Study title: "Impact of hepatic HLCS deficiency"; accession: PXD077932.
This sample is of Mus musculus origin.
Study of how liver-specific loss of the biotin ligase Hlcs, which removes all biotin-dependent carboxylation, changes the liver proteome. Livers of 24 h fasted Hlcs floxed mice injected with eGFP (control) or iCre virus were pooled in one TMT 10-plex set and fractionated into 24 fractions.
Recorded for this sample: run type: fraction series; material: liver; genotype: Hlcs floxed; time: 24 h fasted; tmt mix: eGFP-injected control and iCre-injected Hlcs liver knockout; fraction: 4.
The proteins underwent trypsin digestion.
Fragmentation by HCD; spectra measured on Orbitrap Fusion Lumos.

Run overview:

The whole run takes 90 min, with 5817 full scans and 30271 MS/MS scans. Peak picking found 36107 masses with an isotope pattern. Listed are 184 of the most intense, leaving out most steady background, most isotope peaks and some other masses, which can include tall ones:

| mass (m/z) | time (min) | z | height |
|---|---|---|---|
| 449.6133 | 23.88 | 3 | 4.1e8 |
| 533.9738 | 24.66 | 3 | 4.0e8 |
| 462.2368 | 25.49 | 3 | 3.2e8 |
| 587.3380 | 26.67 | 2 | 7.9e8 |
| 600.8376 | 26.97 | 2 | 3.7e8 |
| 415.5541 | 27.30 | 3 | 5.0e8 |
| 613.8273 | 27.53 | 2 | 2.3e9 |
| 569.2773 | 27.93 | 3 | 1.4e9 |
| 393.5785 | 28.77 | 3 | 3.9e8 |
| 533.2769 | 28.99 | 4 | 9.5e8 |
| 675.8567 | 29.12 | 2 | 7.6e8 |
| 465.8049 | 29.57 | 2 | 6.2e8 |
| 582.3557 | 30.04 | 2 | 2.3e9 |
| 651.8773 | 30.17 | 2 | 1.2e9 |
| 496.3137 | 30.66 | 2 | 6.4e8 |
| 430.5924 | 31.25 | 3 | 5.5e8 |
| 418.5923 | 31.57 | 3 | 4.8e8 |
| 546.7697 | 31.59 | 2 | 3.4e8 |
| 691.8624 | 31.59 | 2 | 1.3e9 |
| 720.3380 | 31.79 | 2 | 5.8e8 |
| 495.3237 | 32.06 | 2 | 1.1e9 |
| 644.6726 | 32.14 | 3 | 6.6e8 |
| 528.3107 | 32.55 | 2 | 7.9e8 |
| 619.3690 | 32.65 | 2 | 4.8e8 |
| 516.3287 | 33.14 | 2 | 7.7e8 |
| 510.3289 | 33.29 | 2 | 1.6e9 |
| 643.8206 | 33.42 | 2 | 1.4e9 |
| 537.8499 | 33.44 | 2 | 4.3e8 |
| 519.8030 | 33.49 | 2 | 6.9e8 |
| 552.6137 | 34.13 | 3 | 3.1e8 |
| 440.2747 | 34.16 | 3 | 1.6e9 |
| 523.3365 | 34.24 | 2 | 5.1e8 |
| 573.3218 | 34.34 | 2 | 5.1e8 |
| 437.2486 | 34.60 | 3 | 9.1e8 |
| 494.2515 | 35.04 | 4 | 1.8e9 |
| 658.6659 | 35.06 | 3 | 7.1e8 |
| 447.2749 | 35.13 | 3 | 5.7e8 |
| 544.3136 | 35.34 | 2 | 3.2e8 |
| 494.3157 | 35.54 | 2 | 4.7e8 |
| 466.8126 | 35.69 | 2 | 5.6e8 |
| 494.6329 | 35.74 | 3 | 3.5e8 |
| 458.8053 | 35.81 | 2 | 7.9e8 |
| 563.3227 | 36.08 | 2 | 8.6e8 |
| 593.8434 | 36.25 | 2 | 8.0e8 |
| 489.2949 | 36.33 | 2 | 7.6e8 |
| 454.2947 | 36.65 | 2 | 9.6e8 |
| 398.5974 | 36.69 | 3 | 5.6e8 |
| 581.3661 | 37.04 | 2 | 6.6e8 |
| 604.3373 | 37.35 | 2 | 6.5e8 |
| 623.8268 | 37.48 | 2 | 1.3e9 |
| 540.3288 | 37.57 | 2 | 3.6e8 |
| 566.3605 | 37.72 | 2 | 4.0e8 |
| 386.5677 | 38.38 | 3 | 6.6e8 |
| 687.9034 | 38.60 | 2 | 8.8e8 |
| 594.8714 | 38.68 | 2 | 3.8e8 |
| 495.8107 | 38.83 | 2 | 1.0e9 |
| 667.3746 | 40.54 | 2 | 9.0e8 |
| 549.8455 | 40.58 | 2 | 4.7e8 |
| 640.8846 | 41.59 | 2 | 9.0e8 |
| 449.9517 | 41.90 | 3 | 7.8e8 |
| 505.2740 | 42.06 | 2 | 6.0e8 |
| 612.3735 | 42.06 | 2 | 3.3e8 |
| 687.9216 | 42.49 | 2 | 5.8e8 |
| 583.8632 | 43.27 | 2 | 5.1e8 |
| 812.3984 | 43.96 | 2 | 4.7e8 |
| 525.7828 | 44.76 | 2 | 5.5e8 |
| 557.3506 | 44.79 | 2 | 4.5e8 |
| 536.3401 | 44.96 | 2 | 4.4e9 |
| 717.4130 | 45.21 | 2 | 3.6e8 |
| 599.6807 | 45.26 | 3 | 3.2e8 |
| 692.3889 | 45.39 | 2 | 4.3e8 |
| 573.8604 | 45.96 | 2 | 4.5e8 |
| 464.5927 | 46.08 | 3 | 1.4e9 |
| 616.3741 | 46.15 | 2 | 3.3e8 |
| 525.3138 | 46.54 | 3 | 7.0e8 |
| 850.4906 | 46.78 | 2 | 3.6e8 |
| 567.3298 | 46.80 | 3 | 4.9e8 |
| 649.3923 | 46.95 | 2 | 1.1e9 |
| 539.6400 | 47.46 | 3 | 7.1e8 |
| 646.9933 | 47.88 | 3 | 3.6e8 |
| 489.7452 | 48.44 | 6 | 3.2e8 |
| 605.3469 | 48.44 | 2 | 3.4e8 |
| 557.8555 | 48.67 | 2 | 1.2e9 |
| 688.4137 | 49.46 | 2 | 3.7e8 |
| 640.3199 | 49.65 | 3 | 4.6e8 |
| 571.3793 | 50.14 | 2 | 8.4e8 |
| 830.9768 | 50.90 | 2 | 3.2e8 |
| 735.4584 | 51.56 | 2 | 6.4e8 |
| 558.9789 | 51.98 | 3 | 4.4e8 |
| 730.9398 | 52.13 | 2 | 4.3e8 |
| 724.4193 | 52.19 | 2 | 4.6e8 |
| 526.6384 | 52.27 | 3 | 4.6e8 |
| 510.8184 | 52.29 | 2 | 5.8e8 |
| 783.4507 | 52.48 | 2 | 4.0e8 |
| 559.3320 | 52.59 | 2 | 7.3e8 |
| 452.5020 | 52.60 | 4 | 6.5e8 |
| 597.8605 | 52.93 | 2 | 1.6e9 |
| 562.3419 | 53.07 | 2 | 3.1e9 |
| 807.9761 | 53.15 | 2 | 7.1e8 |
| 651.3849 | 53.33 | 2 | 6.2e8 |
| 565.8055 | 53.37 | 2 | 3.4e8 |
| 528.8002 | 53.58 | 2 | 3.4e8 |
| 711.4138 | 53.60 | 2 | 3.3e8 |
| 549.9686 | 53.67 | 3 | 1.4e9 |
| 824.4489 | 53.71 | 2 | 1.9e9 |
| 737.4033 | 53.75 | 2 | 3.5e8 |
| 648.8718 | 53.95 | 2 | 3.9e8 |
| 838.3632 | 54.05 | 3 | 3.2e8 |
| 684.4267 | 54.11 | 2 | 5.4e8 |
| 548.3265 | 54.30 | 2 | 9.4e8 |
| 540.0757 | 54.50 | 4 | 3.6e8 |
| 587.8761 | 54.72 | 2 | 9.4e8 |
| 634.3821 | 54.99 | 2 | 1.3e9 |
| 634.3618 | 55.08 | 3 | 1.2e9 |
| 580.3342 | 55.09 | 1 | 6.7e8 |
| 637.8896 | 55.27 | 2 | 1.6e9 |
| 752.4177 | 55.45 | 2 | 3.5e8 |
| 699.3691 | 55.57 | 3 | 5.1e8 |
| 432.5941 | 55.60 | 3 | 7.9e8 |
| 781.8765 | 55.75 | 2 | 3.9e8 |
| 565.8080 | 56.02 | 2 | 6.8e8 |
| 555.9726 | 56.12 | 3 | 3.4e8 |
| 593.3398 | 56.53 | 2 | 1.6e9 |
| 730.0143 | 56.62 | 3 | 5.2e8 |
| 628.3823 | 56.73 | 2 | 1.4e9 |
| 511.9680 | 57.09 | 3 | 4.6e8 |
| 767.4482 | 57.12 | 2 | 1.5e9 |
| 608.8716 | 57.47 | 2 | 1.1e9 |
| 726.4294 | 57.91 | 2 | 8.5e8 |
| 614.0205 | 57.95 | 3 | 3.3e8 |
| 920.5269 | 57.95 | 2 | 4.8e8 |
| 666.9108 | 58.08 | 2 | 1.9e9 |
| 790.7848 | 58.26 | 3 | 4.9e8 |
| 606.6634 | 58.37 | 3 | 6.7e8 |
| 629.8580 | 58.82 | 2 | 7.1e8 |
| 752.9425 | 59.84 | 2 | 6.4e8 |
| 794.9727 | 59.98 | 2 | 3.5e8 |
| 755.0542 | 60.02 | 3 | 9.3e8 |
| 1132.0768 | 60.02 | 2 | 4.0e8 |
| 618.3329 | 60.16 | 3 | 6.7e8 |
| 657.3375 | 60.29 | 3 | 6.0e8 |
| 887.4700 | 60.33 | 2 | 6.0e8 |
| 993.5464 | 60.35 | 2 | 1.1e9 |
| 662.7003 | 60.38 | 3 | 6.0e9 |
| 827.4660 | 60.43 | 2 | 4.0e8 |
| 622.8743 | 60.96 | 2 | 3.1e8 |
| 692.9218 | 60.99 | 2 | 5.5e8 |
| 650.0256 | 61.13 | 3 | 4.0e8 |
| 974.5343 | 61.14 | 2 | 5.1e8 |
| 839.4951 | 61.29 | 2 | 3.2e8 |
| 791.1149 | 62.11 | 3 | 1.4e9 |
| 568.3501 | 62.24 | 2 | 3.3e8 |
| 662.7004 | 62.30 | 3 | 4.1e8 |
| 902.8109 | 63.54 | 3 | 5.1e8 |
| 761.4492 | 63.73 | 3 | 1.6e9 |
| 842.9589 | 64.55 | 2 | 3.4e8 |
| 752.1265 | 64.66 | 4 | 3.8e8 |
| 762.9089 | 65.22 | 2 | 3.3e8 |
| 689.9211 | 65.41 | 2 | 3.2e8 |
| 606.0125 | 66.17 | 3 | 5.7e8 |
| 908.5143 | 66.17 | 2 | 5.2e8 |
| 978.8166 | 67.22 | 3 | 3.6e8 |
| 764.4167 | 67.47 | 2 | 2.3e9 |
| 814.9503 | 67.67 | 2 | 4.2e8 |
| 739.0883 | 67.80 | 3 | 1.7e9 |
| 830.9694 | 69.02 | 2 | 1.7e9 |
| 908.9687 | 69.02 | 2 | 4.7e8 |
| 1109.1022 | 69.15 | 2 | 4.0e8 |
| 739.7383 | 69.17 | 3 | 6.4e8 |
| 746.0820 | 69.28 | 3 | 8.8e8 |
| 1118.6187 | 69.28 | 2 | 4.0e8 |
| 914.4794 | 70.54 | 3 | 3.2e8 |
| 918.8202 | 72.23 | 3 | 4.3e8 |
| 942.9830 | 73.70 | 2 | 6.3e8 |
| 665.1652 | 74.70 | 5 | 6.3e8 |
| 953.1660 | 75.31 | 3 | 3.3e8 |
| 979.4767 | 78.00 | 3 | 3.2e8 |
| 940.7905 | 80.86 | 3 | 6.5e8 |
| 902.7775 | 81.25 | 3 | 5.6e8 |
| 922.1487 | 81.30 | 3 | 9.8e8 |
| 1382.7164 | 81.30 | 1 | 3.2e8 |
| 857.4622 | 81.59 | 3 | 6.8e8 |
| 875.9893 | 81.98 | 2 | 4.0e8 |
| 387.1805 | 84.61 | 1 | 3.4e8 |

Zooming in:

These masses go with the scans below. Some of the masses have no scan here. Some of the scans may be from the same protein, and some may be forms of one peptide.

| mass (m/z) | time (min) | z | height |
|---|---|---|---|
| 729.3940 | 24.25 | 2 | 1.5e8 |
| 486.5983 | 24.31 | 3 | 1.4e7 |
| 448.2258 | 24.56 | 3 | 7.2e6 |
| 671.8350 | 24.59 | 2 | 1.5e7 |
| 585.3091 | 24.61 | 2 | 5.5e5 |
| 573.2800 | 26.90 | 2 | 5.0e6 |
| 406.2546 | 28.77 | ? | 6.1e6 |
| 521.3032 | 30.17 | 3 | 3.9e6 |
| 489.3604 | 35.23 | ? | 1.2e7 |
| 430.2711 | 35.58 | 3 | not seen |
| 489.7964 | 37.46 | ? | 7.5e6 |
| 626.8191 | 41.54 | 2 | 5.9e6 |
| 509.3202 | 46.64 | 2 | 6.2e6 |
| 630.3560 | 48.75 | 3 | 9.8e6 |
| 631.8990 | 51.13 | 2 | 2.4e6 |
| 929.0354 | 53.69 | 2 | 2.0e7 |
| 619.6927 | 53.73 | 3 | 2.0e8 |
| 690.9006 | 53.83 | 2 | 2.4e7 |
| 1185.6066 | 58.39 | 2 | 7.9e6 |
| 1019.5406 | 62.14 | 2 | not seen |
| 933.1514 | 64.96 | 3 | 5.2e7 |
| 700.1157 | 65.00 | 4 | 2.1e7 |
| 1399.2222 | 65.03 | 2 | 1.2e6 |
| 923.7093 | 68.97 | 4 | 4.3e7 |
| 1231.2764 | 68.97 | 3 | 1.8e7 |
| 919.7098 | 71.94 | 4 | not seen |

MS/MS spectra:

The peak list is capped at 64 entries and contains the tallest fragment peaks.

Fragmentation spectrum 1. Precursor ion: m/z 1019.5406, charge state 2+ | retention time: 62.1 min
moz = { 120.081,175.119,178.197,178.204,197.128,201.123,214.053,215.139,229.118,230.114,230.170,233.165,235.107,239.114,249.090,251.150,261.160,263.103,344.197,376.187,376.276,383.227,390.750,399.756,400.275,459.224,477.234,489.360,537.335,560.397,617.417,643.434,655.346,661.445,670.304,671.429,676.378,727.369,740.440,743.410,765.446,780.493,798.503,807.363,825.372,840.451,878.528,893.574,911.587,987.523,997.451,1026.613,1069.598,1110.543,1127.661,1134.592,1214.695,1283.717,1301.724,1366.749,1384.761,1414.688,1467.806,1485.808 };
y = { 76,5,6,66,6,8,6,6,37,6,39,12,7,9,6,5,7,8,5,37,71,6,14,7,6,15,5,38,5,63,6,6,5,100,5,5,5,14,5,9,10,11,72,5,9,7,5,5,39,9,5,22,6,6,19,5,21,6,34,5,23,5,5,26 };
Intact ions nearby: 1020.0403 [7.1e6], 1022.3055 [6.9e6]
Best candidate: LDFLTM[+15.9949]SSTDLHTALK[+229.1629]
Estimated probability: 95%
From: UDP-glucuronosyltransferase (Ugt2b34, Q8K154)
Peak labels:
y1	376.276
y2	489.360
y3	560.397
y4	661.445
y5	798.503
y6	911.587
y7	1026.613
y8	1127.661
y9	1214.695
y10	1301.724
b2	229.118
b3	376.187
y4-H2O	643.434
y5-H2O	780.493
y6-H2O	893.574
y10-H2O	1283.717
y11-CH4SO	1384.761
y12-CH4SO	1485.808
b13-CH4SO	1414.688
a2	201.123
internal LT-H2O	197.128
internal LT	215.139
internal FL-CO	233.165
internal DF-CO	235.107
internal HT	239.114
internal TM[+15.9949]	249.090
internal LH	251.150
internal FL	261.160
internal DF	263.103
internal DFLT	477.234
imm F	120.081
tag ion	230.170

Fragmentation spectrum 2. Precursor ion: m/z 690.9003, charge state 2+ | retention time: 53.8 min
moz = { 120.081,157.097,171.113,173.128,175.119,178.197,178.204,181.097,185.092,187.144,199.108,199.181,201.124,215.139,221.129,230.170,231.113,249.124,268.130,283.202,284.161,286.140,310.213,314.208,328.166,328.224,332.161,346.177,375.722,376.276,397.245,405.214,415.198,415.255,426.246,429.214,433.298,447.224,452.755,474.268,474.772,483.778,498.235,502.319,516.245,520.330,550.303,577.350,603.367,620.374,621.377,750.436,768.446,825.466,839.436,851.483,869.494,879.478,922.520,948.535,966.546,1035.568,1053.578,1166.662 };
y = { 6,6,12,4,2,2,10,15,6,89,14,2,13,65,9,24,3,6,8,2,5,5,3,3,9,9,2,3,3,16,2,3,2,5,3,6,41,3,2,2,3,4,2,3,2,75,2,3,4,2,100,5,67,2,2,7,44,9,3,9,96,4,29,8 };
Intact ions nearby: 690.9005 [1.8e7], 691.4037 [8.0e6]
Best candidate: TLLSPTFTSGK[+229.1629]
Estimated probability: 99%
From: Cytochrome P450 3A25 (Cyp3a25, O09158)
Peak labels:
y1	376.276
y2	433.298
y3	520.330
y4	621.377
y5	768.446
y6	869.494
y7	966.546
y7++	483.778
y8	1053.578
y9	1166.662
b2	215.139
b3	328.224
b4	415.255
y3-H2O	502.319
y4-H2O	603.367
y5-H2O	750.436
y5-H2O++	375.722
y6-H2O	851.483
y6-H2O++	426.246
y7-H2O	948.535
y7-H2O++	474.772
y8-H2O	1035.568
b3-H2O	310.213
b4-H2O	397.245
a2	187.144
internal SP-CO	157.097
internal PT-CO	171.113
internal LS-CO	173.128
internal PT-H2O	181.097
internal SP	185.092
internal PT	199.108
internal LS	201.124
internal TF-CO	221.129
internal TF-H2O	231.113
internal TF	249.124
internal SPT-H2O	268.130
internal SPT	286.140
internal LLS	314.208
internal PTF-H2O	328.166
internal PTF	346.177
internal PTFT	447.224
imm F	120.081
tag ion	230.170

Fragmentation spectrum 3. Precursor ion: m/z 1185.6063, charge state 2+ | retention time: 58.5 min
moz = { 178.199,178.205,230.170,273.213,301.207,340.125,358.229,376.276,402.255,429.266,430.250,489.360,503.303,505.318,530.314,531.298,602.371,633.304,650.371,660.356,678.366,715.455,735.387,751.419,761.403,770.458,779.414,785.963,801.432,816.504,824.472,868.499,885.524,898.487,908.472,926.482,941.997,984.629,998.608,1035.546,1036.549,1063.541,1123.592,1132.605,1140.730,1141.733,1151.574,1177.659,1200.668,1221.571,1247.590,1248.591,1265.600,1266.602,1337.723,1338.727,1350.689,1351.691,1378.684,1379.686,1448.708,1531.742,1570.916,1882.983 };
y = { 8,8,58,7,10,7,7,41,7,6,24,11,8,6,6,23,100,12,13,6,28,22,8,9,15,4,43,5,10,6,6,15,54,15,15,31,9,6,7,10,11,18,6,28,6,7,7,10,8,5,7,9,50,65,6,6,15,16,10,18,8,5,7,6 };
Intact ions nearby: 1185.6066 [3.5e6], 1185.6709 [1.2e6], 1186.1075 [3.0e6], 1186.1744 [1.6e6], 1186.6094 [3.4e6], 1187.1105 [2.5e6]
Best candidate: unidentified

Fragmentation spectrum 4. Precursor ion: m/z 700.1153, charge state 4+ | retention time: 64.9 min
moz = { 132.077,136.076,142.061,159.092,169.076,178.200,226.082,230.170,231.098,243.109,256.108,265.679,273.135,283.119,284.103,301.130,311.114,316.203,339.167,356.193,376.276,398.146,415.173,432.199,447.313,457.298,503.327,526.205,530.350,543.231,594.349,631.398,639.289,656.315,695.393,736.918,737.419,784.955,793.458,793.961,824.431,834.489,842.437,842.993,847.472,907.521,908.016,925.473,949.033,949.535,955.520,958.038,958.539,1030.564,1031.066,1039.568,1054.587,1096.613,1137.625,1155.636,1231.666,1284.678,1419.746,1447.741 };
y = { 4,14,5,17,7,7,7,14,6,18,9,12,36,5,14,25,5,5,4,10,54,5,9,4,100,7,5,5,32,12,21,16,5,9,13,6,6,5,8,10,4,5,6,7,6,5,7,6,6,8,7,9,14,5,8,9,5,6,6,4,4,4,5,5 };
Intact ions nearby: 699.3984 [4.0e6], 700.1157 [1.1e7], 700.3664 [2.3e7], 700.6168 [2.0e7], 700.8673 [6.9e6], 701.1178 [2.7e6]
Best candidate: NWNQLYTEVLGRPTTLSETM[+15.9949]AK[+229.1629]
Estimated probability: 90%
From: UDP-glucuronosyltransferase (Ugt2b34, Q8K154)
Peak labels:
y1	376.276
y2	447.313
y3	594.349
y4	695.393
b2	301.130
b3	415.173
b4	543.231
b5	656.315
y3-CH4SO	530.350
y4-CH4SO	631.398
y6-CH4SO	847.472
b2-H2O	283.119
b2-NH3	284.103
b3-NH3	398.146
b4-NH3	526.205
b5-NH3	639.289
a2	273.135
internal TE	231.098
internal NQ	243.109
internal NQL	356.193
imm Y	136.076
imm W	159.092
tag ion	230.170

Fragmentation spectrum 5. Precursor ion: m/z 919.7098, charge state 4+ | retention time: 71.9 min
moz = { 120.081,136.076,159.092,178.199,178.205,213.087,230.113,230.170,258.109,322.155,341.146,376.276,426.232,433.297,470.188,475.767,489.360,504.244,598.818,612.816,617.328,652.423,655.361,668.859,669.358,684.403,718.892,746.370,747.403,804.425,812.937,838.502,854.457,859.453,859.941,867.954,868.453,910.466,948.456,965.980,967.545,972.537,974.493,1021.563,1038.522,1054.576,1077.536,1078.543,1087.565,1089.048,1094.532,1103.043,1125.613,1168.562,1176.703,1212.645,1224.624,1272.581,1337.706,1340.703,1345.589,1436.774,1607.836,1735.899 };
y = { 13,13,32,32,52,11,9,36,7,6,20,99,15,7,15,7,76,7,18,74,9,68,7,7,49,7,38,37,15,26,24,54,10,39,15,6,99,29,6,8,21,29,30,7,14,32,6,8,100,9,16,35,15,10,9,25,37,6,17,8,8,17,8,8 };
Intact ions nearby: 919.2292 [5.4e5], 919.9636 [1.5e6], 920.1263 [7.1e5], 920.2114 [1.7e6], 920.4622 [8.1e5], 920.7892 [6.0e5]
Best candidate: [+229.1629]-C[+57.0215]NLEIIDHIVGNQPDQEMQSASEWYLK[+229.1629]
Estimated probability: 99%
From: 4-hydroxyphenylpyruvate dioxygenase (Hpd, P49429)
Peak labels:
y1	376.276
y2	489.360
y3	652.423
y4	838.502
y5	967.545
y6	1054.576
y7	1125.613
y8	1212.645
y9	1340.703
b2	504.244
b3	617.328
b4	746.370
b5	859.453
b6	972.537
b7	1087.565
b8	1224.624
b8++	612.816
b9	1337.706
b9++	669.358
b10	1436.774
b10++	718.892
b11++	747.403
b12	1607.836
b12++	804.425
b13	1735.899
b13++	868.453
b15++	974.493
b16++	1038.522
b17++	1103.043
b18++	1168.562
y5-NH3++	475.767
b13-NH3++	859.941
b15-NH3++	965.980
b17-NH3++	1094.532
internal PD	213.087
internal QE-CO	230.113
internal QE	258.109
internal QPD	341.146
internal PDQE	470.188
imm Y	136.076
imm W	159.092
tag ion	230.170

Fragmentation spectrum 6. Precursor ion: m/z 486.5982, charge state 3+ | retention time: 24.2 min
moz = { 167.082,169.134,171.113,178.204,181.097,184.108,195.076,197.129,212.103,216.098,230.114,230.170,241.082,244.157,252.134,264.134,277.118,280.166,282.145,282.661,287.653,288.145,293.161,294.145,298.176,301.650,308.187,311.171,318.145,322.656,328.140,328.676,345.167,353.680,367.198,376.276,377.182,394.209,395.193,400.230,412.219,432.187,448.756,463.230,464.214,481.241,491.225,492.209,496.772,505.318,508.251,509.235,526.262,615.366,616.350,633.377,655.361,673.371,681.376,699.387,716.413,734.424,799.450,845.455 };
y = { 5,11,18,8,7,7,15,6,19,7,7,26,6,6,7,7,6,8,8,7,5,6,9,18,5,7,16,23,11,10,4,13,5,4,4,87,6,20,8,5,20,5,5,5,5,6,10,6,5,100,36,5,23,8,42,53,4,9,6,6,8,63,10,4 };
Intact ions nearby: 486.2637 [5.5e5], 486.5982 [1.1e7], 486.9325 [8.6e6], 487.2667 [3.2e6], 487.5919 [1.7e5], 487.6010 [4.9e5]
Best candidate: NPVTNPTTQEK[+229.1629]
Estimated probability: 99%
From: Solute carrier organic anion transporter family member 1B2 (Slco1b2, Q9JJL3)
Peak labels:
y1	376.276
y2	505.318
y3	633.377
y4	734.424
b2	212.103
b3	311.171
b4	412.219
b5	526.262
y2-H2O++	244.157
y3-H2O	615.366
y3-NH3	616.350
y3-H2O++	308.187
y4-H2O	716.413
b2-NH3	195.076
b3-H2O	293.161
b3-NH3	294.145
b4-H2O	394.209
b4-NH3	395.193
b5-H2O	508.251
b5-NH3	509.235
a2	184.108
internal PV-CO	169.134
internal PV	197.129
internal TN	216.098
internal TQ	230.114
internal PVT-H2O	280.166
internal PVT	298.176
tag ion	230.170

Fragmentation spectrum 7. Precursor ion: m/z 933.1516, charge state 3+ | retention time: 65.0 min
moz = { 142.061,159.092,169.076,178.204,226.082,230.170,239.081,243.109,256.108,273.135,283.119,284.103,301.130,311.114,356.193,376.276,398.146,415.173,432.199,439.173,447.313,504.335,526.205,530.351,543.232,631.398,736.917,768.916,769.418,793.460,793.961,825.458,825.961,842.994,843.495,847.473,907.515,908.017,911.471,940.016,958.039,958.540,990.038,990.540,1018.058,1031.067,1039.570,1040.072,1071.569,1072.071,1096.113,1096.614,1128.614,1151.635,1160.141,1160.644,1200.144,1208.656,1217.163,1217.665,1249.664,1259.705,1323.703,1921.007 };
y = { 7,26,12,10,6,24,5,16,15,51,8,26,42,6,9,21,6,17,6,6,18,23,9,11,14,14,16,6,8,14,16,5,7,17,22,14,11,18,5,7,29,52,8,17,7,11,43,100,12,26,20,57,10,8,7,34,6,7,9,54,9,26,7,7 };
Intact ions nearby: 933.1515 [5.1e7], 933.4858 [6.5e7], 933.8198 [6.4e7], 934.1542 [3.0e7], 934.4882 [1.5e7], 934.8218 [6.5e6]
Same neutral mass as scan 4, at another charge and at about the same time. Shared peaks include scan 4's b2, b3, b4, y1 and y2.
Best candidate: NWNQLYTEVLGRPTTLSETM[+15.9949]AK[+229.1629]
Estimated probability: 99%
From: UDP-glucuronosyltransferase (Ugt2b34, Q8K154)
Peak labels:
y1	376.276
y2	447.313
y6	911.471
y10	1323.703
y12++	768.916
y13++	825.458
y16++	990.038
y17++	1071.569
b2	301.130
b3	415.173
b4	543.232
y3-CH4SO	530.351
y4-CH4SO	631.398
y6-CH4SO	847.473
y10-CH4SO	1259.705
y12-CH4SO++	736.917
y13-CH4SO++	793.460
y16-CH4SO++	958.039
y17-CH4SO++	1039.570
b2-H2O	283.119
b2-NH3	284.103
b3-NH3	398.146
b4-NH3	526.205
a2	273.135
internal NQL	356.193
imm W	159.092
tag ion	230.170
y12++ iso1	769.418
y13-CH4SO++ iso1	793.961
y13++ iso1	825.961
y16-CH4SO++ iso1	958.540
y16++ iso1	990.540
y17-CH4SO++ iso1	1040.072
y17++ iso1	1072.071

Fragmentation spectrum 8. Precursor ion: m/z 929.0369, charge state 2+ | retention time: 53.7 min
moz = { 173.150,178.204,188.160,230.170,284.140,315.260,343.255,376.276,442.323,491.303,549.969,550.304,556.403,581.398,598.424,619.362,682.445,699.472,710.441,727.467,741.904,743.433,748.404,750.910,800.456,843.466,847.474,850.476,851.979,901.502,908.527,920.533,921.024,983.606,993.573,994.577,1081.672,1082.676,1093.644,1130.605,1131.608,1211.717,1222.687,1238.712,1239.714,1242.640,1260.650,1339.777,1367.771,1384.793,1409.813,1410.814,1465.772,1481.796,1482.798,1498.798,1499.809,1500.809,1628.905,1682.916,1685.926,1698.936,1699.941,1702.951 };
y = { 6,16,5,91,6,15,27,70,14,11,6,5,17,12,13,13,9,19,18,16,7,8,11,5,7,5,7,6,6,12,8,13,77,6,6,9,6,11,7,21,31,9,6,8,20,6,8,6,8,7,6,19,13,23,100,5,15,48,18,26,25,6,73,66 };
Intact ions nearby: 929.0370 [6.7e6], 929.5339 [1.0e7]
Best candidate: [+229.1629]-IVREPWVEQDK[+229.1629]
Estimated probability: 99%
From: 4-hydroxyphenylpyruvate dioxygenase (Hpd, P49429)
Peak labels:
y1	376.276
y2	491.303
y3	619.362
y4	748.404
y5	847.474
y7	1130.605
b1	343.255
b2	442.323
b3	598.424
b4	727.467
b8	1238.712
b10	1481.796
b3-NH3	581.398
b4-NH3	710.441
b6-NH3	993.573
a1	315.260
a4	699.472
tag ion	230.170

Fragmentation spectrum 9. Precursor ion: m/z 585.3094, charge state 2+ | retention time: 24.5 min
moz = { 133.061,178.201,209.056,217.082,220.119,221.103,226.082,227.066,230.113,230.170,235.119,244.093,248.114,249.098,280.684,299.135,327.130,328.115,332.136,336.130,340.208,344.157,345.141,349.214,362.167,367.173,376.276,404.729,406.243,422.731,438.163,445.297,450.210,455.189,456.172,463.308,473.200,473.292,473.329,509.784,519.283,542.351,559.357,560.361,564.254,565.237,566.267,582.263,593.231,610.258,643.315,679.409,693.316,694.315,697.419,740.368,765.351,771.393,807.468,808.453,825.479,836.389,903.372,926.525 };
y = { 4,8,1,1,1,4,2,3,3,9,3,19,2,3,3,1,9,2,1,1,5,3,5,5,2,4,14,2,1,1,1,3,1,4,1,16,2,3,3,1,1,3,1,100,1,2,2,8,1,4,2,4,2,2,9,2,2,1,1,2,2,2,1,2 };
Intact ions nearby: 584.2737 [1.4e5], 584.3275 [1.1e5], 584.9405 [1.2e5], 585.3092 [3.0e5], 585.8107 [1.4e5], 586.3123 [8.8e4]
Best candidate: DQTQHPSK[+229.1629]
Estimated probability: 99%
From: Solute carrier organic anion transporter family member 1B2 (Slco1b2, Q9JJL3)
Peak labels:
y1	376.276
y2	463.308
y3	560.361
y4	697.419
y4++	349.214
y5	825.479
y6	926.525
b2	244.093
b3	345.141
b4	473.200
b5	610.258
y2-H2O	445.297
y3-H2O	542.351
y4-H2O	679.409
y4-H2O++	340.208
y5-H2O	807.468
y5-NH3	808.453
y5-NH3++	404.729
y7-NH3++	519.283
b2-H2O	226.082
b2-NH3	227.066
b3-H2O	327.130
b3-NH3	328.115
b4-H2O	455.189
b4-NH3	456.172
b5-NH3	593.231
a5	582.263
internal QT	230.113
internal HP	235.119
internal TQH	367.173
internal QHPS	450.210
tag ion	230.170

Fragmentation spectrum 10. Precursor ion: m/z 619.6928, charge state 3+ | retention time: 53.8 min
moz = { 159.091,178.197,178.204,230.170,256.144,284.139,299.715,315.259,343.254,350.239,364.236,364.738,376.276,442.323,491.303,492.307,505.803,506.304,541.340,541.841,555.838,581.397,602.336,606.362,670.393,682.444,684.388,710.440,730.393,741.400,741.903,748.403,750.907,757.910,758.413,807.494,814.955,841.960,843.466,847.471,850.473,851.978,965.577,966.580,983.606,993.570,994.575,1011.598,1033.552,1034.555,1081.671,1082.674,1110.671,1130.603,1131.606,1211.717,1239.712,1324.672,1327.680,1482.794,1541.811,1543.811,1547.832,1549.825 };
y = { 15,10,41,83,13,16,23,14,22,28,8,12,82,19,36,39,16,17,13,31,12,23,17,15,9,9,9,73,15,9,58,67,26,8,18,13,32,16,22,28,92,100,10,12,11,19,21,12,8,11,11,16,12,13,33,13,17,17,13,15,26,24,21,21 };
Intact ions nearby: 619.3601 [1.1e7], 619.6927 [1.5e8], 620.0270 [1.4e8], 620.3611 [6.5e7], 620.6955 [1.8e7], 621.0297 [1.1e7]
The same neutral mass as scan 8, at another charge and at about the same time. Recurring here: scan 8's b1, b2, y1, y2, y4, y5 and y7.
Best candidate: [+229.1629]-IVREPWVEQDK[+229.1629]
Estimated probability: 99%
From: 4-hydroxyphenylpyruvate dioxygenase (Hpd, P49429)
Peak labels:
y1	376.276
y2	491.303
y4	748.403
y5	847.471
y6	1033.552
y7	1130.603
y10++	757.910
b1	343.254
b2	442.323
b3++	299.715
b4++	364.236
b6++	505.803
b10++	741.400
y3-NH3	602.336
y4-H2O	730.393
b3-NH3	581.397
b4-NH3	710.440
b5-NH3	807.494
b6-NH3	993.570
a1	315.259
imm W	159.091
tag ion	230.170
b6++ iso1	506.304
b6-NH3 iso1	994.575

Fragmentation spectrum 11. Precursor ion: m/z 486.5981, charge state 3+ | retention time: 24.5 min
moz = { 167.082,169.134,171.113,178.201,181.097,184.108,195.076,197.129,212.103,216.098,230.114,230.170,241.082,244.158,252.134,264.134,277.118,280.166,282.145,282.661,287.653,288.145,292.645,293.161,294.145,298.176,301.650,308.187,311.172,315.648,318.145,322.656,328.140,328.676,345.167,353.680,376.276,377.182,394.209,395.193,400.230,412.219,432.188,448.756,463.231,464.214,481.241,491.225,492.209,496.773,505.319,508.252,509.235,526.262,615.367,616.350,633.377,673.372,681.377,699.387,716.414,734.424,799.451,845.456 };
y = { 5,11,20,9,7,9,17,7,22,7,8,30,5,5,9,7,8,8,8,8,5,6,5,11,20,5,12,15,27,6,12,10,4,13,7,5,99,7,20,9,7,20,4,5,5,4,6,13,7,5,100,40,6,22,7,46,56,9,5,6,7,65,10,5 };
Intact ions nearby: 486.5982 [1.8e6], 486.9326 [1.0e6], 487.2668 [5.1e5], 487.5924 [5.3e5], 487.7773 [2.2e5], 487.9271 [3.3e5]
Same precursor as scan 6 and at about the same time. Shared peaks include scan 6's b2, b3, b4, b5, y1, y2, y3 and y4.
Best candidate: NPVTNPTTQEK[+229.1629]
Estimated probability: 99%
From: Solute carrier organic anion transporter family member 1B2 (Slco1b2, Q9JJL3)
Peak labels:
y1	376.276
y2	505.319
y3	633.377
y4	734.424
b2	212.103
b3	311.172
b4	412.219
b5	526.262
y2-H2O++	244.158
y3-H2O	615.367
y3-NH3	616.350
y3-H2O++	308.187
y4-H2O	716.414
b2-NH3	195.076
b3-H2O	293.161
b3-NH3	294.145
b4-H2O	394.209
b4-NH3	395.193
b5-H2O	508.252
b5-NH3	509.235
a2	184.108
internal PV-CO	169.134
internal PV	197.129
internal TN	216.098
internal TQ	230.114
internal PVT-H2O	280.166
internal PVT	298.176
tag ion	230.170

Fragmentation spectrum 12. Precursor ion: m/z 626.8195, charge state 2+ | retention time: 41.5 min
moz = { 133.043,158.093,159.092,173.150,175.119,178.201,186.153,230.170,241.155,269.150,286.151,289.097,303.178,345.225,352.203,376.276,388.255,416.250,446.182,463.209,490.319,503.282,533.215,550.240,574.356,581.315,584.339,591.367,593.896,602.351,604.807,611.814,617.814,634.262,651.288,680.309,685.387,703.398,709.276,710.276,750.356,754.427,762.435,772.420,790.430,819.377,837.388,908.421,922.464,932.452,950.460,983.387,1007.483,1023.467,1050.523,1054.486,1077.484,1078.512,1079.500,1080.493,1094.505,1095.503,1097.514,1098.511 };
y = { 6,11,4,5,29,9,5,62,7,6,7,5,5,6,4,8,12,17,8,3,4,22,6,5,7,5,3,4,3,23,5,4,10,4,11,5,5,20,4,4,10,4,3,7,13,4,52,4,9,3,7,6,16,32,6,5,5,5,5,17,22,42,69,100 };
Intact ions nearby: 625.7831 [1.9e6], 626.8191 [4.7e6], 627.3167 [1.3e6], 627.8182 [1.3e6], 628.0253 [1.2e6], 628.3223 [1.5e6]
Best candidate: [+229.1629]-WSVTSC[+57.0215]GAR
Estimated probability: 99%
From: Solute carrier organic anion transporter family member 1B2 (Slco1b2, Q9JJL3)
Peak labels:
y1	175.119
y3	303.178
y4	463.209
y5	550.240
y6	651.288
y7	750.356
y8	837.388
b1	416.250
b2	503.282
b3	602.351
b4	703.398
b5	790.430
b6	950.460
b7	1007.483
b8	1078.512
y1-NH3	158.093
y3-NH3	286.151
y4-NH3	446.182
y5-NH3	533.215
y6-NH3	634.262
y8-H2O	819.377
b3-H2O	584.339
b4-H2O	685.387
b5-H2O	772.420
b6-H2O	932.452
a1	388.255
a3	574.356
a5	762.435
a6	922.464
a8	1050.523
prec-H2O++	617.814
internal C[+57.0215]GA	289.097
imm C(cam)	133.043
imm W	159.092
tag ion	230.170

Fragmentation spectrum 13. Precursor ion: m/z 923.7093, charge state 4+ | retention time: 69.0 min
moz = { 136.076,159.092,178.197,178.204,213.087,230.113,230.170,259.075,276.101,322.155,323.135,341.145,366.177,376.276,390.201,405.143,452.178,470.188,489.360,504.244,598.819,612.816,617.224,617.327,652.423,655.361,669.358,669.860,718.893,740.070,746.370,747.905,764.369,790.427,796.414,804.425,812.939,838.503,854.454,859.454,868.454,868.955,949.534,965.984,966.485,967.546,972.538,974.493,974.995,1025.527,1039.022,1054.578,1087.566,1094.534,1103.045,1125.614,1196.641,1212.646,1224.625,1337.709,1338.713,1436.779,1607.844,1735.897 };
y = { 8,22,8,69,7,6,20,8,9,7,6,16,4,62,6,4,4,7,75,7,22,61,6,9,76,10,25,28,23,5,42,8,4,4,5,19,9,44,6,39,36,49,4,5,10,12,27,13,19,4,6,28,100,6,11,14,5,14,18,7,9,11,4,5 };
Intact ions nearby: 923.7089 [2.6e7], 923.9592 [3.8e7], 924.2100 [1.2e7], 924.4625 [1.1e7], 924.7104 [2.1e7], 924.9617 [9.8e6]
Compared with scan 5, this peptide measures about 16.00 Da heavier. The peaks in common include that scan's y1, y2, y3, y4, y5, y6, y7 and y8.
Best candidate: [+229.1629]-C[+57.0215]NLEIIDHIVGNQPDQEM[+15.9949]QSASEWYLK[+229.1629]
Estimated probability: 99%
From: 4-hydroxyphenylpyruvate dioxygenase (Hpd, P49429)
Peak labels:
y1	376.276
y2	489.360
y3	652.423
y4	838.503
y5	967.546
y6	1054.578
y7	1125.614
y8	1212.646
b1	390.201
b2	504.244
b3	617.327
b4	746.370
b5	859.454
b6	972.538
b7	1087.566
b8	1224.625
b8++	612.816
b9	1337.709
b9++	669.358
b10	1436.779
b10++	718.893
b12	1607.844
b12++	804.425
b13	1735.897
b13++	868.454
b15++	974.493
b17++	1103.045
y5-H2O	949.534
b15-NH3++	965.984
b17-NH3++	1094.534
internal PD	213.087
internal M[+15.9949]Q	276.101
internal QPD	341.145
internal IDH	366.177
internal QEM[+15.9949]	405.143
internal PDQE	470.188
internal PDQEM[+15.9949]	617.224
imm Y	136.076
imm W	159.092
tag ion	230.170
b9++ iso1	669.860
b13++ iso1	868.955
b15-NH3++ iso1	966.485
b15++ iso1	974.995
b9 iso1	1338.713

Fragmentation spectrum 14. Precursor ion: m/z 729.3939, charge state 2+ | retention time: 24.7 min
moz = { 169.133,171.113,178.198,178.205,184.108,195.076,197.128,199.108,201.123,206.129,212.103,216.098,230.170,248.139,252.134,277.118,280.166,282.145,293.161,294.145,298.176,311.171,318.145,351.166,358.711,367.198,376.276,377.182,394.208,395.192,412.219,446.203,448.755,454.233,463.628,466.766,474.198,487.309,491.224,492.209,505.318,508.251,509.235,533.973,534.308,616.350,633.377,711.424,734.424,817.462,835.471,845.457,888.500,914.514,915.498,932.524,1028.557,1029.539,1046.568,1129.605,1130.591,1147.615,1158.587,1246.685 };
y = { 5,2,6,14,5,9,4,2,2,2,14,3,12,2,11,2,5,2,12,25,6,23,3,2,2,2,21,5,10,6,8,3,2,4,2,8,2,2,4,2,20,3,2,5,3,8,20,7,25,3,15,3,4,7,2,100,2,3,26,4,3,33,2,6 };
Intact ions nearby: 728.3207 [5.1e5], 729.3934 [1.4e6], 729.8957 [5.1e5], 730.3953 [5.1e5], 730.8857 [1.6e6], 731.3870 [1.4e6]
Same neutral mass as scan 6, in a different charge state and at about the same time. The peaks in common include that scan's b2, b3, b4, y1, y2, y3 and y4.
Best candidate: NPVTNPTTQEK[+229.1629]
Estimated probability: 99%
From: Solute carrier organic anion transporter family member 1B2 (Slco1b2, Q9JJL3)
Peak labels:
y1	376.276
y2	505.318
y3	633.377
y4	734.424
y5	835.471
y6	932.524
y6++	466.766
y7	1046.568
y8	1147.615
y9	1246.685
b2	212.103
b3	311.171
b4	412.219
y2-H2O	487.309
y3-NH3	616.350
y5-H2O	817.462
y6-H2O	914.514
y6-NH3	915.498
y7-H2O	1028.557
y7-NH3	1029.539
y8-H2O	1129.605
y8-NH3	1130.591
b2-NH3	195.076
b3-H2O	293.161
b3-NH3	294.145
b4-H2O	394.208
b4-NH3	395.192
b5-H2O	508.251
b5-NH3	509.235
a2	184.108
internal PV-CO	169.133
internal PT-CO	171.113
internal PV	197.128
internal PT	199.108
internal VT	201.123
internal TN	216.098
internal PVT-H2O	280.166
internal PVT	298.176
tag ion	230.170

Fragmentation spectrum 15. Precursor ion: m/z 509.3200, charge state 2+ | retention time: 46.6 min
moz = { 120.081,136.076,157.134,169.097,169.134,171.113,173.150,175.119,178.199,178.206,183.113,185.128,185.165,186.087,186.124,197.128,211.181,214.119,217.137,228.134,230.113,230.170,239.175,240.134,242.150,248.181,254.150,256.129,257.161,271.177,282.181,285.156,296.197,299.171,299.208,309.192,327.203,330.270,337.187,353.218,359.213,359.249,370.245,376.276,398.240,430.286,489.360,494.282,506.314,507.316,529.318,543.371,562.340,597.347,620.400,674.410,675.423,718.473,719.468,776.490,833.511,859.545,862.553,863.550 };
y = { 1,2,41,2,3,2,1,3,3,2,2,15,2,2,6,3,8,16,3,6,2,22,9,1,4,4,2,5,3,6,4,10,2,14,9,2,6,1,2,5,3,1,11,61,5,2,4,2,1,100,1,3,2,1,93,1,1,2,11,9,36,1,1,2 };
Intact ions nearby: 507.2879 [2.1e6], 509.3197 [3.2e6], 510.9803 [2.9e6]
Best candidate: ALGGVIMK[+229.1629]
Estimated probability: 99%
From: Solute carrier organic anion transporter family member 1B2 (Slco1b2, Q9JJL3)
Peak labels:
y1	376.276
y2	507.316
y3	620.400
y4	719.468
y5	776.490
y6	833.511
b2	185.128
b3	242.150
b4	299.171
b5	398.240
y1-NH3	359.249
a2	157.134
a4	271.177
a5	370.245
internal LG	171.113
internal GGV	214.119
internal LGG	228.134
internal LGGV	327.203
tag ion	230.170

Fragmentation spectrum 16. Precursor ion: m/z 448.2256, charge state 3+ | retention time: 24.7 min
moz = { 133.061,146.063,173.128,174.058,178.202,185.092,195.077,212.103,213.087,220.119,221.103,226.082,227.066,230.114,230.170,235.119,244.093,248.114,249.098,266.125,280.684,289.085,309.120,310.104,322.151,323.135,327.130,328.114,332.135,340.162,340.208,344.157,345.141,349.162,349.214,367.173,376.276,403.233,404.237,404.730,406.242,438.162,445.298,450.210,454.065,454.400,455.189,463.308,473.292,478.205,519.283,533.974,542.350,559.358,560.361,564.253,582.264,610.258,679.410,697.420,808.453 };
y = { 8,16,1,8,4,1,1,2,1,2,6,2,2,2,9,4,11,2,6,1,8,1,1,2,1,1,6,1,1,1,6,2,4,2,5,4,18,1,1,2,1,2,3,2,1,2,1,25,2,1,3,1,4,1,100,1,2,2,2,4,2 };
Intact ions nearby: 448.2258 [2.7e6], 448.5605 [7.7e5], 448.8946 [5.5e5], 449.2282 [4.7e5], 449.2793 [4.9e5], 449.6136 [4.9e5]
Relative to scan 9, the neutral mass is about 173.05 Da heavier. The peaks in common include that scan's y1, y2, y3, y4 and y4++.
Best candidate: [+42.0106]-MDQTQHPSK[+229.1629]
Estimated probability: 99%
From: Solute carrier organic anion transporter family member 1B2 (Slco1b2, Q9JJL3)
Peak labels:
y1	376.276
y2	463.308
y3	560.361
y3++	280.684
y4	697.420
y4++	349.214
b1	174.058
b2	289.085
y2-H2O	445.298
y3-H2O	542.350
y4-H2O	679.410
y4-H2O++	340.208
y5-NH3	808.453
y5-H2O++	404.237
y5-NH3++	404.730
y7-NH3++	519.283
a1	146.063
internal PS	185.092
internal QT-H2O	212.103
internal QT	230.114
internal HP	235.119
internal DQ	244.093
internal QH	266.125
internal HPS	322.151
internal DQT-H2O	327.130
internal DQT	345.141
internal TQH-H2O	349.162
internal TQH	367.173
internal QHPS	450.210
tag ion	230.170

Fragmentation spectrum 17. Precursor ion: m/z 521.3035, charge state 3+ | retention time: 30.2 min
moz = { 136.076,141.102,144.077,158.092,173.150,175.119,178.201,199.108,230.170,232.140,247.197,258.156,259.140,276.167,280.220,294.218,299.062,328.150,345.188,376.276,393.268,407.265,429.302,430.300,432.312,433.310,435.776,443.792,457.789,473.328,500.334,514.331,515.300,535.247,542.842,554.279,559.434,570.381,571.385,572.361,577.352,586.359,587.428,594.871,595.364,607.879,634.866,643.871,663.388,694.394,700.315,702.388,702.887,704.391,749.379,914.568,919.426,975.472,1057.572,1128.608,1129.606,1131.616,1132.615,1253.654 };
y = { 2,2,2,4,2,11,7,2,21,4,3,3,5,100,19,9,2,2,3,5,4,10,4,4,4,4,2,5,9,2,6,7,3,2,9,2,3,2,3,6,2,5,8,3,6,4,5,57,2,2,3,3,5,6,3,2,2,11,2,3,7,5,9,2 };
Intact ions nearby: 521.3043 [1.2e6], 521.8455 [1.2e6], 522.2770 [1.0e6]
Best candidate: [+229.1629]-K[+229.1629]PETLGSN[+0.9840]TR
Estimated probability: 99%
From: UDP-glucuronosyltransferase (Ugt2b34, Q8K154)
Peak labels:
y1	175.119
y2	276.167
y5	535.247
y7	749.379
y9	975.472
b1	587.428
b1++	294.218
b3++	407.265
b4	914.568
b4++	457.789
b5++	514.331
b6++	542.842
b7++	586.359
b8++	643.871
b9++	694.394
y1-NH3	158.092
y2-H2O	258.156
y2-NH3	259.140
b7-H2O++	577.352
b8-H2O++	634.866
a1	559.434
prec-H2O+++	515.300
internal PET	328.150
tag ion	230.170

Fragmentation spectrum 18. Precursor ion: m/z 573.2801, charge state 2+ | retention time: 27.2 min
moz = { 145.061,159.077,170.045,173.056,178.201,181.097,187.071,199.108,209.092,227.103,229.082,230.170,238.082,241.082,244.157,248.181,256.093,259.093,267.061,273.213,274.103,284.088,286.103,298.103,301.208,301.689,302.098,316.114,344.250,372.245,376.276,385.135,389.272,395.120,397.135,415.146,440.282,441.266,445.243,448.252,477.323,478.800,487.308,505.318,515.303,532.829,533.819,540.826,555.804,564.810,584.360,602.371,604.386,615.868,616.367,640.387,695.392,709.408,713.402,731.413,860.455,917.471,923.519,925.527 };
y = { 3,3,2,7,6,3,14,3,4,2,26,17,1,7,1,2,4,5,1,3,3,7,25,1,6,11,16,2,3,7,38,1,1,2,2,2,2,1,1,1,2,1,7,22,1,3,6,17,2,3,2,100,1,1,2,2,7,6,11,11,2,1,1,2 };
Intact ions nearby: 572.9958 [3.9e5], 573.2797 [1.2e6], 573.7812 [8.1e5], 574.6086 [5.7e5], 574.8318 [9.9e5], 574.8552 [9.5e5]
Best candidate: [+42.0106]-ADGEEPEK[+229.1629]
Estimated probability: 99%
From: NEDD8-activating enzyme E1 catalytic subunit (Uba3, Q8C878)
Peak labels:
y1	376.276
y2	505.318
y3	602.371
y4	731.413
y5	860.455
y6	917.471
b2	229.082
b3	286.103
b4	415.146
y2-H2O	487.308
y3-H2O	584.360
y4-H2O	713.402
b4-H2O	397.135
internal DG-CO	145.061
internal GE-CO	159.077
internal DG	173.056
internal GE	187.071
internal EP-CO	199.108
internal EP-H2O	209.092
internal EP	227.103
internal EE-H2O	241.082
internal EE	259.093
internal DGE-H2O	284.088
internal GEE-H2O	298.103
internal DGE	302.098
internal GEE	316.114
tag ion	230.170

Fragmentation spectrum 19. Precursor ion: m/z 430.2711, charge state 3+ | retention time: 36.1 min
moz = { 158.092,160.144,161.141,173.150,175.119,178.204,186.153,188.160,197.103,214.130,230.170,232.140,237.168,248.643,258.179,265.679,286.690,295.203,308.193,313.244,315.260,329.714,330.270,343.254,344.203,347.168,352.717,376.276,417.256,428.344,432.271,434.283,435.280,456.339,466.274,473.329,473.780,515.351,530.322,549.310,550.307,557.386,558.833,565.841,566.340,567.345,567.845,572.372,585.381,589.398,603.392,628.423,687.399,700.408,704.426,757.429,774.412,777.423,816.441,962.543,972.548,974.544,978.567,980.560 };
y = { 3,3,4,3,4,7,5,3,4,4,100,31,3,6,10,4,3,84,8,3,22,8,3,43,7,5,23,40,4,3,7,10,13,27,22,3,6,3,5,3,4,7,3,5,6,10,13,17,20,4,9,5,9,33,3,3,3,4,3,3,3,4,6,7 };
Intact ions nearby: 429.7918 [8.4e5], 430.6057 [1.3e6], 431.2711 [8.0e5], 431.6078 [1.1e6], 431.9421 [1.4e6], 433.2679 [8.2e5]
Best candidate: [+229.1629]-ILEN[+0.9840]GRK[+229.1629]
Estimated probability: 99%
From: Solute carrier organic anion transporter family member 1B2 (Slco1b2, Q9JJL3)
Peak labels:
y1	376.276
y3	589.398
y3++	295.203
y4	704.426
y4++	352.717
y6++	473.780
b1	343.254
b2	456.339
b3	585.381
b4	700.408
b5	757.429
y2-NH3	515.351
y2-NH3++	258.179
y3-NH3	572.372
y3-NH3++	286.690
y4-NH3	687.399
y4-NH3++	344.203
y5-NH3	816.441
a1	315.260
a2	428.344
a3	557.386
internal GR	214.130
tag ion	230.170

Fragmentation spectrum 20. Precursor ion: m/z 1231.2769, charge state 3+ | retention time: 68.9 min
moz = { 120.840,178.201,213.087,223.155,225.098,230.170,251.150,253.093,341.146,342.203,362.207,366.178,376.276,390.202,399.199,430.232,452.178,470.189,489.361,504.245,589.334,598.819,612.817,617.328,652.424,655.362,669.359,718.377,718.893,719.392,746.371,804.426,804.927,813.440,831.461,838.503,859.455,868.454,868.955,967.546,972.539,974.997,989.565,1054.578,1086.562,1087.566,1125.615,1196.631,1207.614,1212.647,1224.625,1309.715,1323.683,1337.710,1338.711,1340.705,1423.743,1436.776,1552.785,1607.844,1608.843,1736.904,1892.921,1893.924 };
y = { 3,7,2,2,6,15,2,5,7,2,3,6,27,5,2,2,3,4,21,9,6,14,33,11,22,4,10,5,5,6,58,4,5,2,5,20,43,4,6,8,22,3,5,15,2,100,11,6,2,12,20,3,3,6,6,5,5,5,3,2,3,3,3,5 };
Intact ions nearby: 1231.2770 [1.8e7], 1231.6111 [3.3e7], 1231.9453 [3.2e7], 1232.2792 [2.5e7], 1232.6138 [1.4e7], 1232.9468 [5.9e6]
The same neutral mass as scan 13, in a different charge state and at about the same time. The peaks in common include that scan's y1, y2, y3, y4, y5, y6, y7 and y8.
Best candidate: [+229.1629]-C[+57.0215]NLEIIDHIVGNQPDQEM[+15.9949]QSASEWYLK[+229.1629]
Estimated probability: 99%
From: 4-hydroxyphenylpyruvate dioxygenase (Hpd, P49429)
Peak labels:
y1	376.276
y2	489.361
y3	652.424
y4	838.503
y5	967.546
y6	1054.578
y7	1125.615
y8	1212.647
y9	1340.705
b1	390.202
b2	504.245
b3	617.328
b4	746.371
b5	859.455
b6	972.539
b7	1087.566
b8	1224.625
b8++	612.817
b9	1337.710
b9++	669.359
b10	1436.776
b10++	718.893
b12	1607.844
b12++	804.426
b13++	868.454
y9-NH3	1323.683
y10-CH4SO	1423.743
y11-CH4SO	1552.785
y14-CH4SO	1892.921
a1	362.207
a3	589.334
a4	718.377
a5	831.461
a8	1196.631
a9	1309.715
internal PD	213.087
internal HI-CO	223.155
internal DH-CO	225.098
internal HI	251.150
internal DH	253.093
internal QPD	341.146
internal IID	342.203
internal IDH	366.178
internal VGNQ	399.199
internal PDQE	470.189
tag ion	230.170
b10++ iso1	719.392
b12++ iso1	804.927
b13++ iso1	868.955
b9 iso1	1338.711
b12 iso1	1608.843
y14-CH4SO iso1	1893.924

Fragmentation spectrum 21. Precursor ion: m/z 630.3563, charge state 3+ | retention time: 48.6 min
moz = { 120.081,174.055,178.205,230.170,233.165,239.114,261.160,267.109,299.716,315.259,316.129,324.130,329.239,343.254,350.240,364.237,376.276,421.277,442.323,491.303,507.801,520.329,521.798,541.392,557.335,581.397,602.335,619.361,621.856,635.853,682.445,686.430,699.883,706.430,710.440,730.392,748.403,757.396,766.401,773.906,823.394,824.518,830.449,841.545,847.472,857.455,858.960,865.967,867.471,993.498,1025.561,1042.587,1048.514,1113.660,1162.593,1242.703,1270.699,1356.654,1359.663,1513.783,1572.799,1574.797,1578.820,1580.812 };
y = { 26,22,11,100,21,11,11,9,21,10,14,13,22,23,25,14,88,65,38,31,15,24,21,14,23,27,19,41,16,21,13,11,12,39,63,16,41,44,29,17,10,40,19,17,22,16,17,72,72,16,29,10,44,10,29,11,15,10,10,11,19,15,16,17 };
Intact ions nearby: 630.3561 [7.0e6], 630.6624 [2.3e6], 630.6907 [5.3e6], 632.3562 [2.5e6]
Compared with scan 8, the neutral mass is about 31.99 Da heavier. Shared peaks include that scan's b1, b2, y1, y2, y3, y4 and y5. Shifted by that mass: that scan's b8 to 1270.699, b10 to 1513.783, y7 to 1162.593.
Best candidate: [+229.1629]-IVREPW[+31.9898]VEQDK[+229.1629]
Estimated probability: 90%
From: 4-hydroxyphenylpyruvate dioxygenase (Hpd, P49429)
Peak labels:
y1	376.276
y2	491.303
y3	619.361
y4	748.403
y5	847.472
y7	1162.593
y10++	773.906
b1	343.254
b2	442.323
b3++	299.716
b4++	364.237
b5	824.518
b6	1042.587
b6++	521.798
b8	1270.699
b8++	635.853
b9++	699.883
b10	1513.783
b10++	757.396
y3-NH3	602.335
y4-H2O	730.392
y5-NH3	830.449
y6-NH3	1048.514
b3-NH3	581.397
b4-NH3	710.440
b6-NH3	1025.561
a1	315.259
a8	1242.703
internal PW[+31.9898]	316.129
tag ion	230.170

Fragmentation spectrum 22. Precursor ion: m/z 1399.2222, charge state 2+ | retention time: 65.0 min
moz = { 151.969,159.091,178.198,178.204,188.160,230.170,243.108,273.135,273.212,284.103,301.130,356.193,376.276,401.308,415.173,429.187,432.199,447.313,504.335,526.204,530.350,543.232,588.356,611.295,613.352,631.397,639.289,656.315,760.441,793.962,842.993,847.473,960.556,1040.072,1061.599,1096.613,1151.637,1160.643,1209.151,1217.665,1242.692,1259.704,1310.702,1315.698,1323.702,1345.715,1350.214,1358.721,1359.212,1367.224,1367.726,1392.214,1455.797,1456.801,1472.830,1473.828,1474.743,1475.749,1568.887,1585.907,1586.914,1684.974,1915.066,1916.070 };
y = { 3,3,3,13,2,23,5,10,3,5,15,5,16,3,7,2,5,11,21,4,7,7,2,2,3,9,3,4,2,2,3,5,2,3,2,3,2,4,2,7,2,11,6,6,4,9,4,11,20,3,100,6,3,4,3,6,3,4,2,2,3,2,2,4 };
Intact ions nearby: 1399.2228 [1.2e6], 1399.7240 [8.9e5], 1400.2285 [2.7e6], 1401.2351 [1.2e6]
Same neutral mass as scan 4, in a different charge state and at about the same time. Shared peaks include scan 4's b2, b3, b4, b5, y1 and y2.
Best candidate: NWNQLYTEVLGRPTTLSETM[+15.9949]AK[+229.1629]
Estimated probability: 85%
From: UDP-glucuronosyltransferase (Ugt2b34, Q8K154)
Peak labels:
y1	376.276
y2	447.313
y10	1323.702
b2	301.130
b3	415.173
b4	543.232
b5	656.315
b12	1474.743
y3-CH4SO	530.350
y4-CH4SO	631.397
y5-CH4SO	760.441
y6-CH4SO	847.473
y7-CH4SO	960.556
y8-CH4SO	1061.599
y10-CH4SO	1259.704
y12-CH4SO	1472.830
y13-CH4SO	1585.907
y14-CH4SO	1684.974
y16-CH4SO	1915.066
b2-NH3	284.103
b4-NH3	526.204
b5-NH3	639.289
a2	273.135
prec-CH4SO++	1367.224
internal NQL	356.193
internal WNQ	429.187
imm W	159.091
tag ion	230.170
b12 iso1	1475.749
y13-CH4SO iso1	1586.914
y16-CH4SO iso1	1916.070

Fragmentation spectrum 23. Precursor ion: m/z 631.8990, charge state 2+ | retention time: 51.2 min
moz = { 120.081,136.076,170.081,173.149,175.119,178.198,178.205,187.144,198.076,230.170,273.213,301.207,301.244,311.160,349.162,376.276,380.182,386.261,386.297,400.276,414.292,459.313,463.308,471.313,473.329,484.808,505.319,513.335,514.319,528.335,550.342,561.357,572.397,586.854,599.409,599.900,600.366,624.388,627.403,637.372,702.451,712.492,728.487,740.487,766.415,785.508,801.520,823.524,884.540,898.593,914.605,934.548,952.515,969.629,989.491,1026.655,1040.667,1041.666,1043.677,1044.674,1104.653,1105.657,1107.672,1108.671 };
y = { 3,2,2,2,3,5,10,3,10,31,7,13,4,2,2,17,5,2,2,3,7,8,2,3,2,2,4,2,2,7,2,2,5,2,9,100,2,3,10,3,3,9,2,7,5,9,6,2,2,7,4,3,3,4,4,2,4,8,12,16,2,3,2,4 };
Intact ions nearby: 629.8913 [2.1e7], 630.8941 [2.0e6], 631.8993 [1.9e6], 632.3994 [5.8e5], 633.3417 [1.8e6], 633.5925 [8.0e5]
Best candidate: [+229.1629]-ALGGVIM[+15.9949]K[+229.1629]
Estimated probability: 99%
From: Solute carrier organic anion transporter family member 1B2 (Slco1b2, Q9JJL3)
Peak labels:
y1	376.276
b1	301.207
b2	414.292
b3	471.313
b4	528.335
b5	627.403
b6	740.487
y2-CH4SO	459.313
y3-CH4SO	572.397
y5-CH4SO	728.487
y6-CH4SO	785.508
y7-CH4SO	898.593
b7-CH4SO	823.524
a1	273.213
a2	386.297
a5	599.409
a6	712.492
prec-CH4SO++	599.900
tag ion	230.170

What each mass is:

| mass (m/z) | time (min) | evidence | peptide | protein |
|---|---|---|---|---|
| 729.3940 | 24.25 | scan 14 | NPVTNPTTQEK[+229.1629] | Slco1b2 |
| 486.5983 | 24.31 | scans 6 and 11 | NPVTNPTTQEK[+229.1629] | Slco1b2 |
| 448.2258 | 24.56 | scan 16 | [+42.0106]-MDQTQHPSK[+229.1629] | Slco1b2 |
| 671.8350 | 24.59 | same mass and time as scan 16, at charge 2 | [+42.0106]-MDQTQHPSK[+229.1629] | Slco1b2 |
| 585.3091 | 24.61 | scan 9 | DQTQHPSK[+229.1629] | Slco1b2 |
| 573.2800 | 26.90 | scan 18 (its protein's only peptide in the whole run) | [+42.0106]-ADGEEPEK[+229.1629] | Uba3 (rests on one peptide) |
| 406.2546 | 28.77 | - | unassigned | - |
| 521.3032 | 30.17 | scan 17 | [+229.1629]-K[+229.1629]PETLGSN[+0.9840]TR | Ugt2b34 |
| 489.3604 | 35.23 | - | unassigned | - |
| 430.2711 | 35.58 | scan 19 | [+229.1629]-ILEN[+0.9840]GRK[+229.1629] | Slco1b2 |
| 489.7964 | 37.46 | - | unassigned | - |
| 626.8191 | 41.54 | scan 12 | [+229.1629]-WSVTSC[+57.0215]GAR | Slco1b2 |
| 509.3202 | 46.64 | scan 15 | ALGGVIMK[+229.1629] | Slco1b2 |
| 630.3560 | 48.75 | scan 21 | [+229.1629]-IVREPW[+31.9898]VEQDK[+229.1629] | Hpd |
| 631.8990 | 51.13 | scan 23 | [+229.1629]-ALGGVIM[+15.9949]K[+229.1629] | Slco1b2 |
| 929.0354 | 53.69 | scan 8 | [+229.1629]-IVREPWVEQDK[+229.1629] | Hpd |
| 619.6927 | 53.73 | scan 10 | [+229.1629]-IVREPWVEQDK[+229.1629] | Hpd |
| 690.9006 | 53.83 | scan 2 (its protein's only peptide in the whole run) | TLLSPTFTSGK[+229.1629] | Cyp3a25 (rests on one peptide) |
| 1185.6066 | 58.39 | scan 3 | unassigned | - |
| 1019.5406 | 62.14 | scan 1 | LDFLTM[+15.9949]SSTDLHTALK[+229.1629] | Ugt2b34 |
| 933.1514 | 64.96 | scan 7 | NWNQLYTEVLGRPTTLSETM[+15.9949]AK[+229.1629] | Ugt2b34 |
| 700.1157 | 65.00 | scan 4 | NWNQLYTEVLGRPTTLSETM[+15.9949]AK[+229.1629] | Ugt2b34 |
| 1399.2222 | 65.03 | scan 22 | NWNQLYTEVLGRPTTLSETM[+15.9949]AK[+229.1629] | Ugt2b34 |
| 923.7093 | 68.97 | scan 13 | [+229.1629]-C[+57.0215]NLEIIDHIVGNQPDQEM[+15.9949]QSASEWYLK[+229.1629] | Hpd |
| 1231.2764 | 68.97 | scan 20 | [+229.1629]-C[+57.0215]NLEIIDHIVGNQPDQEM[+15.9949]QSASEWYLK[+229.1629] | Hpd |
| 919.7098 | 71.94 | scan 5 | [+229.1629]-C[+57.0215]NLEIIDHIVGNQPDQEMQSASEWYLK[+229.1629] | Hpd |

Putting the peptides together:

- Scans 1, 4, 7, 17 and 22: 3 peptides of UDP-glucuronosyltransferase (Ugt2b34, Q8K154). These scans cover residues 234-255, 346-355 and 418-433 of its 532 residues.
- Scans 5, 8, 10, 13, 20 and 21: 2 peptides of 4-hydroxyphenylpyruvate dioxygenase (Hpd, P49429). These scans cover residues 117-127 and 176-202 of its 393 residues.
- Scans 6, 9, 11, 12, 14, 15, 16, 19 and 23: 6 peptides of Solute carrier organic anion transporter family member 1B2 (Slco1b2, Q9JJL3). These scans cover residues 1-9, 40-47, 301-311, 598-606 and 654-660 of its 689 residues.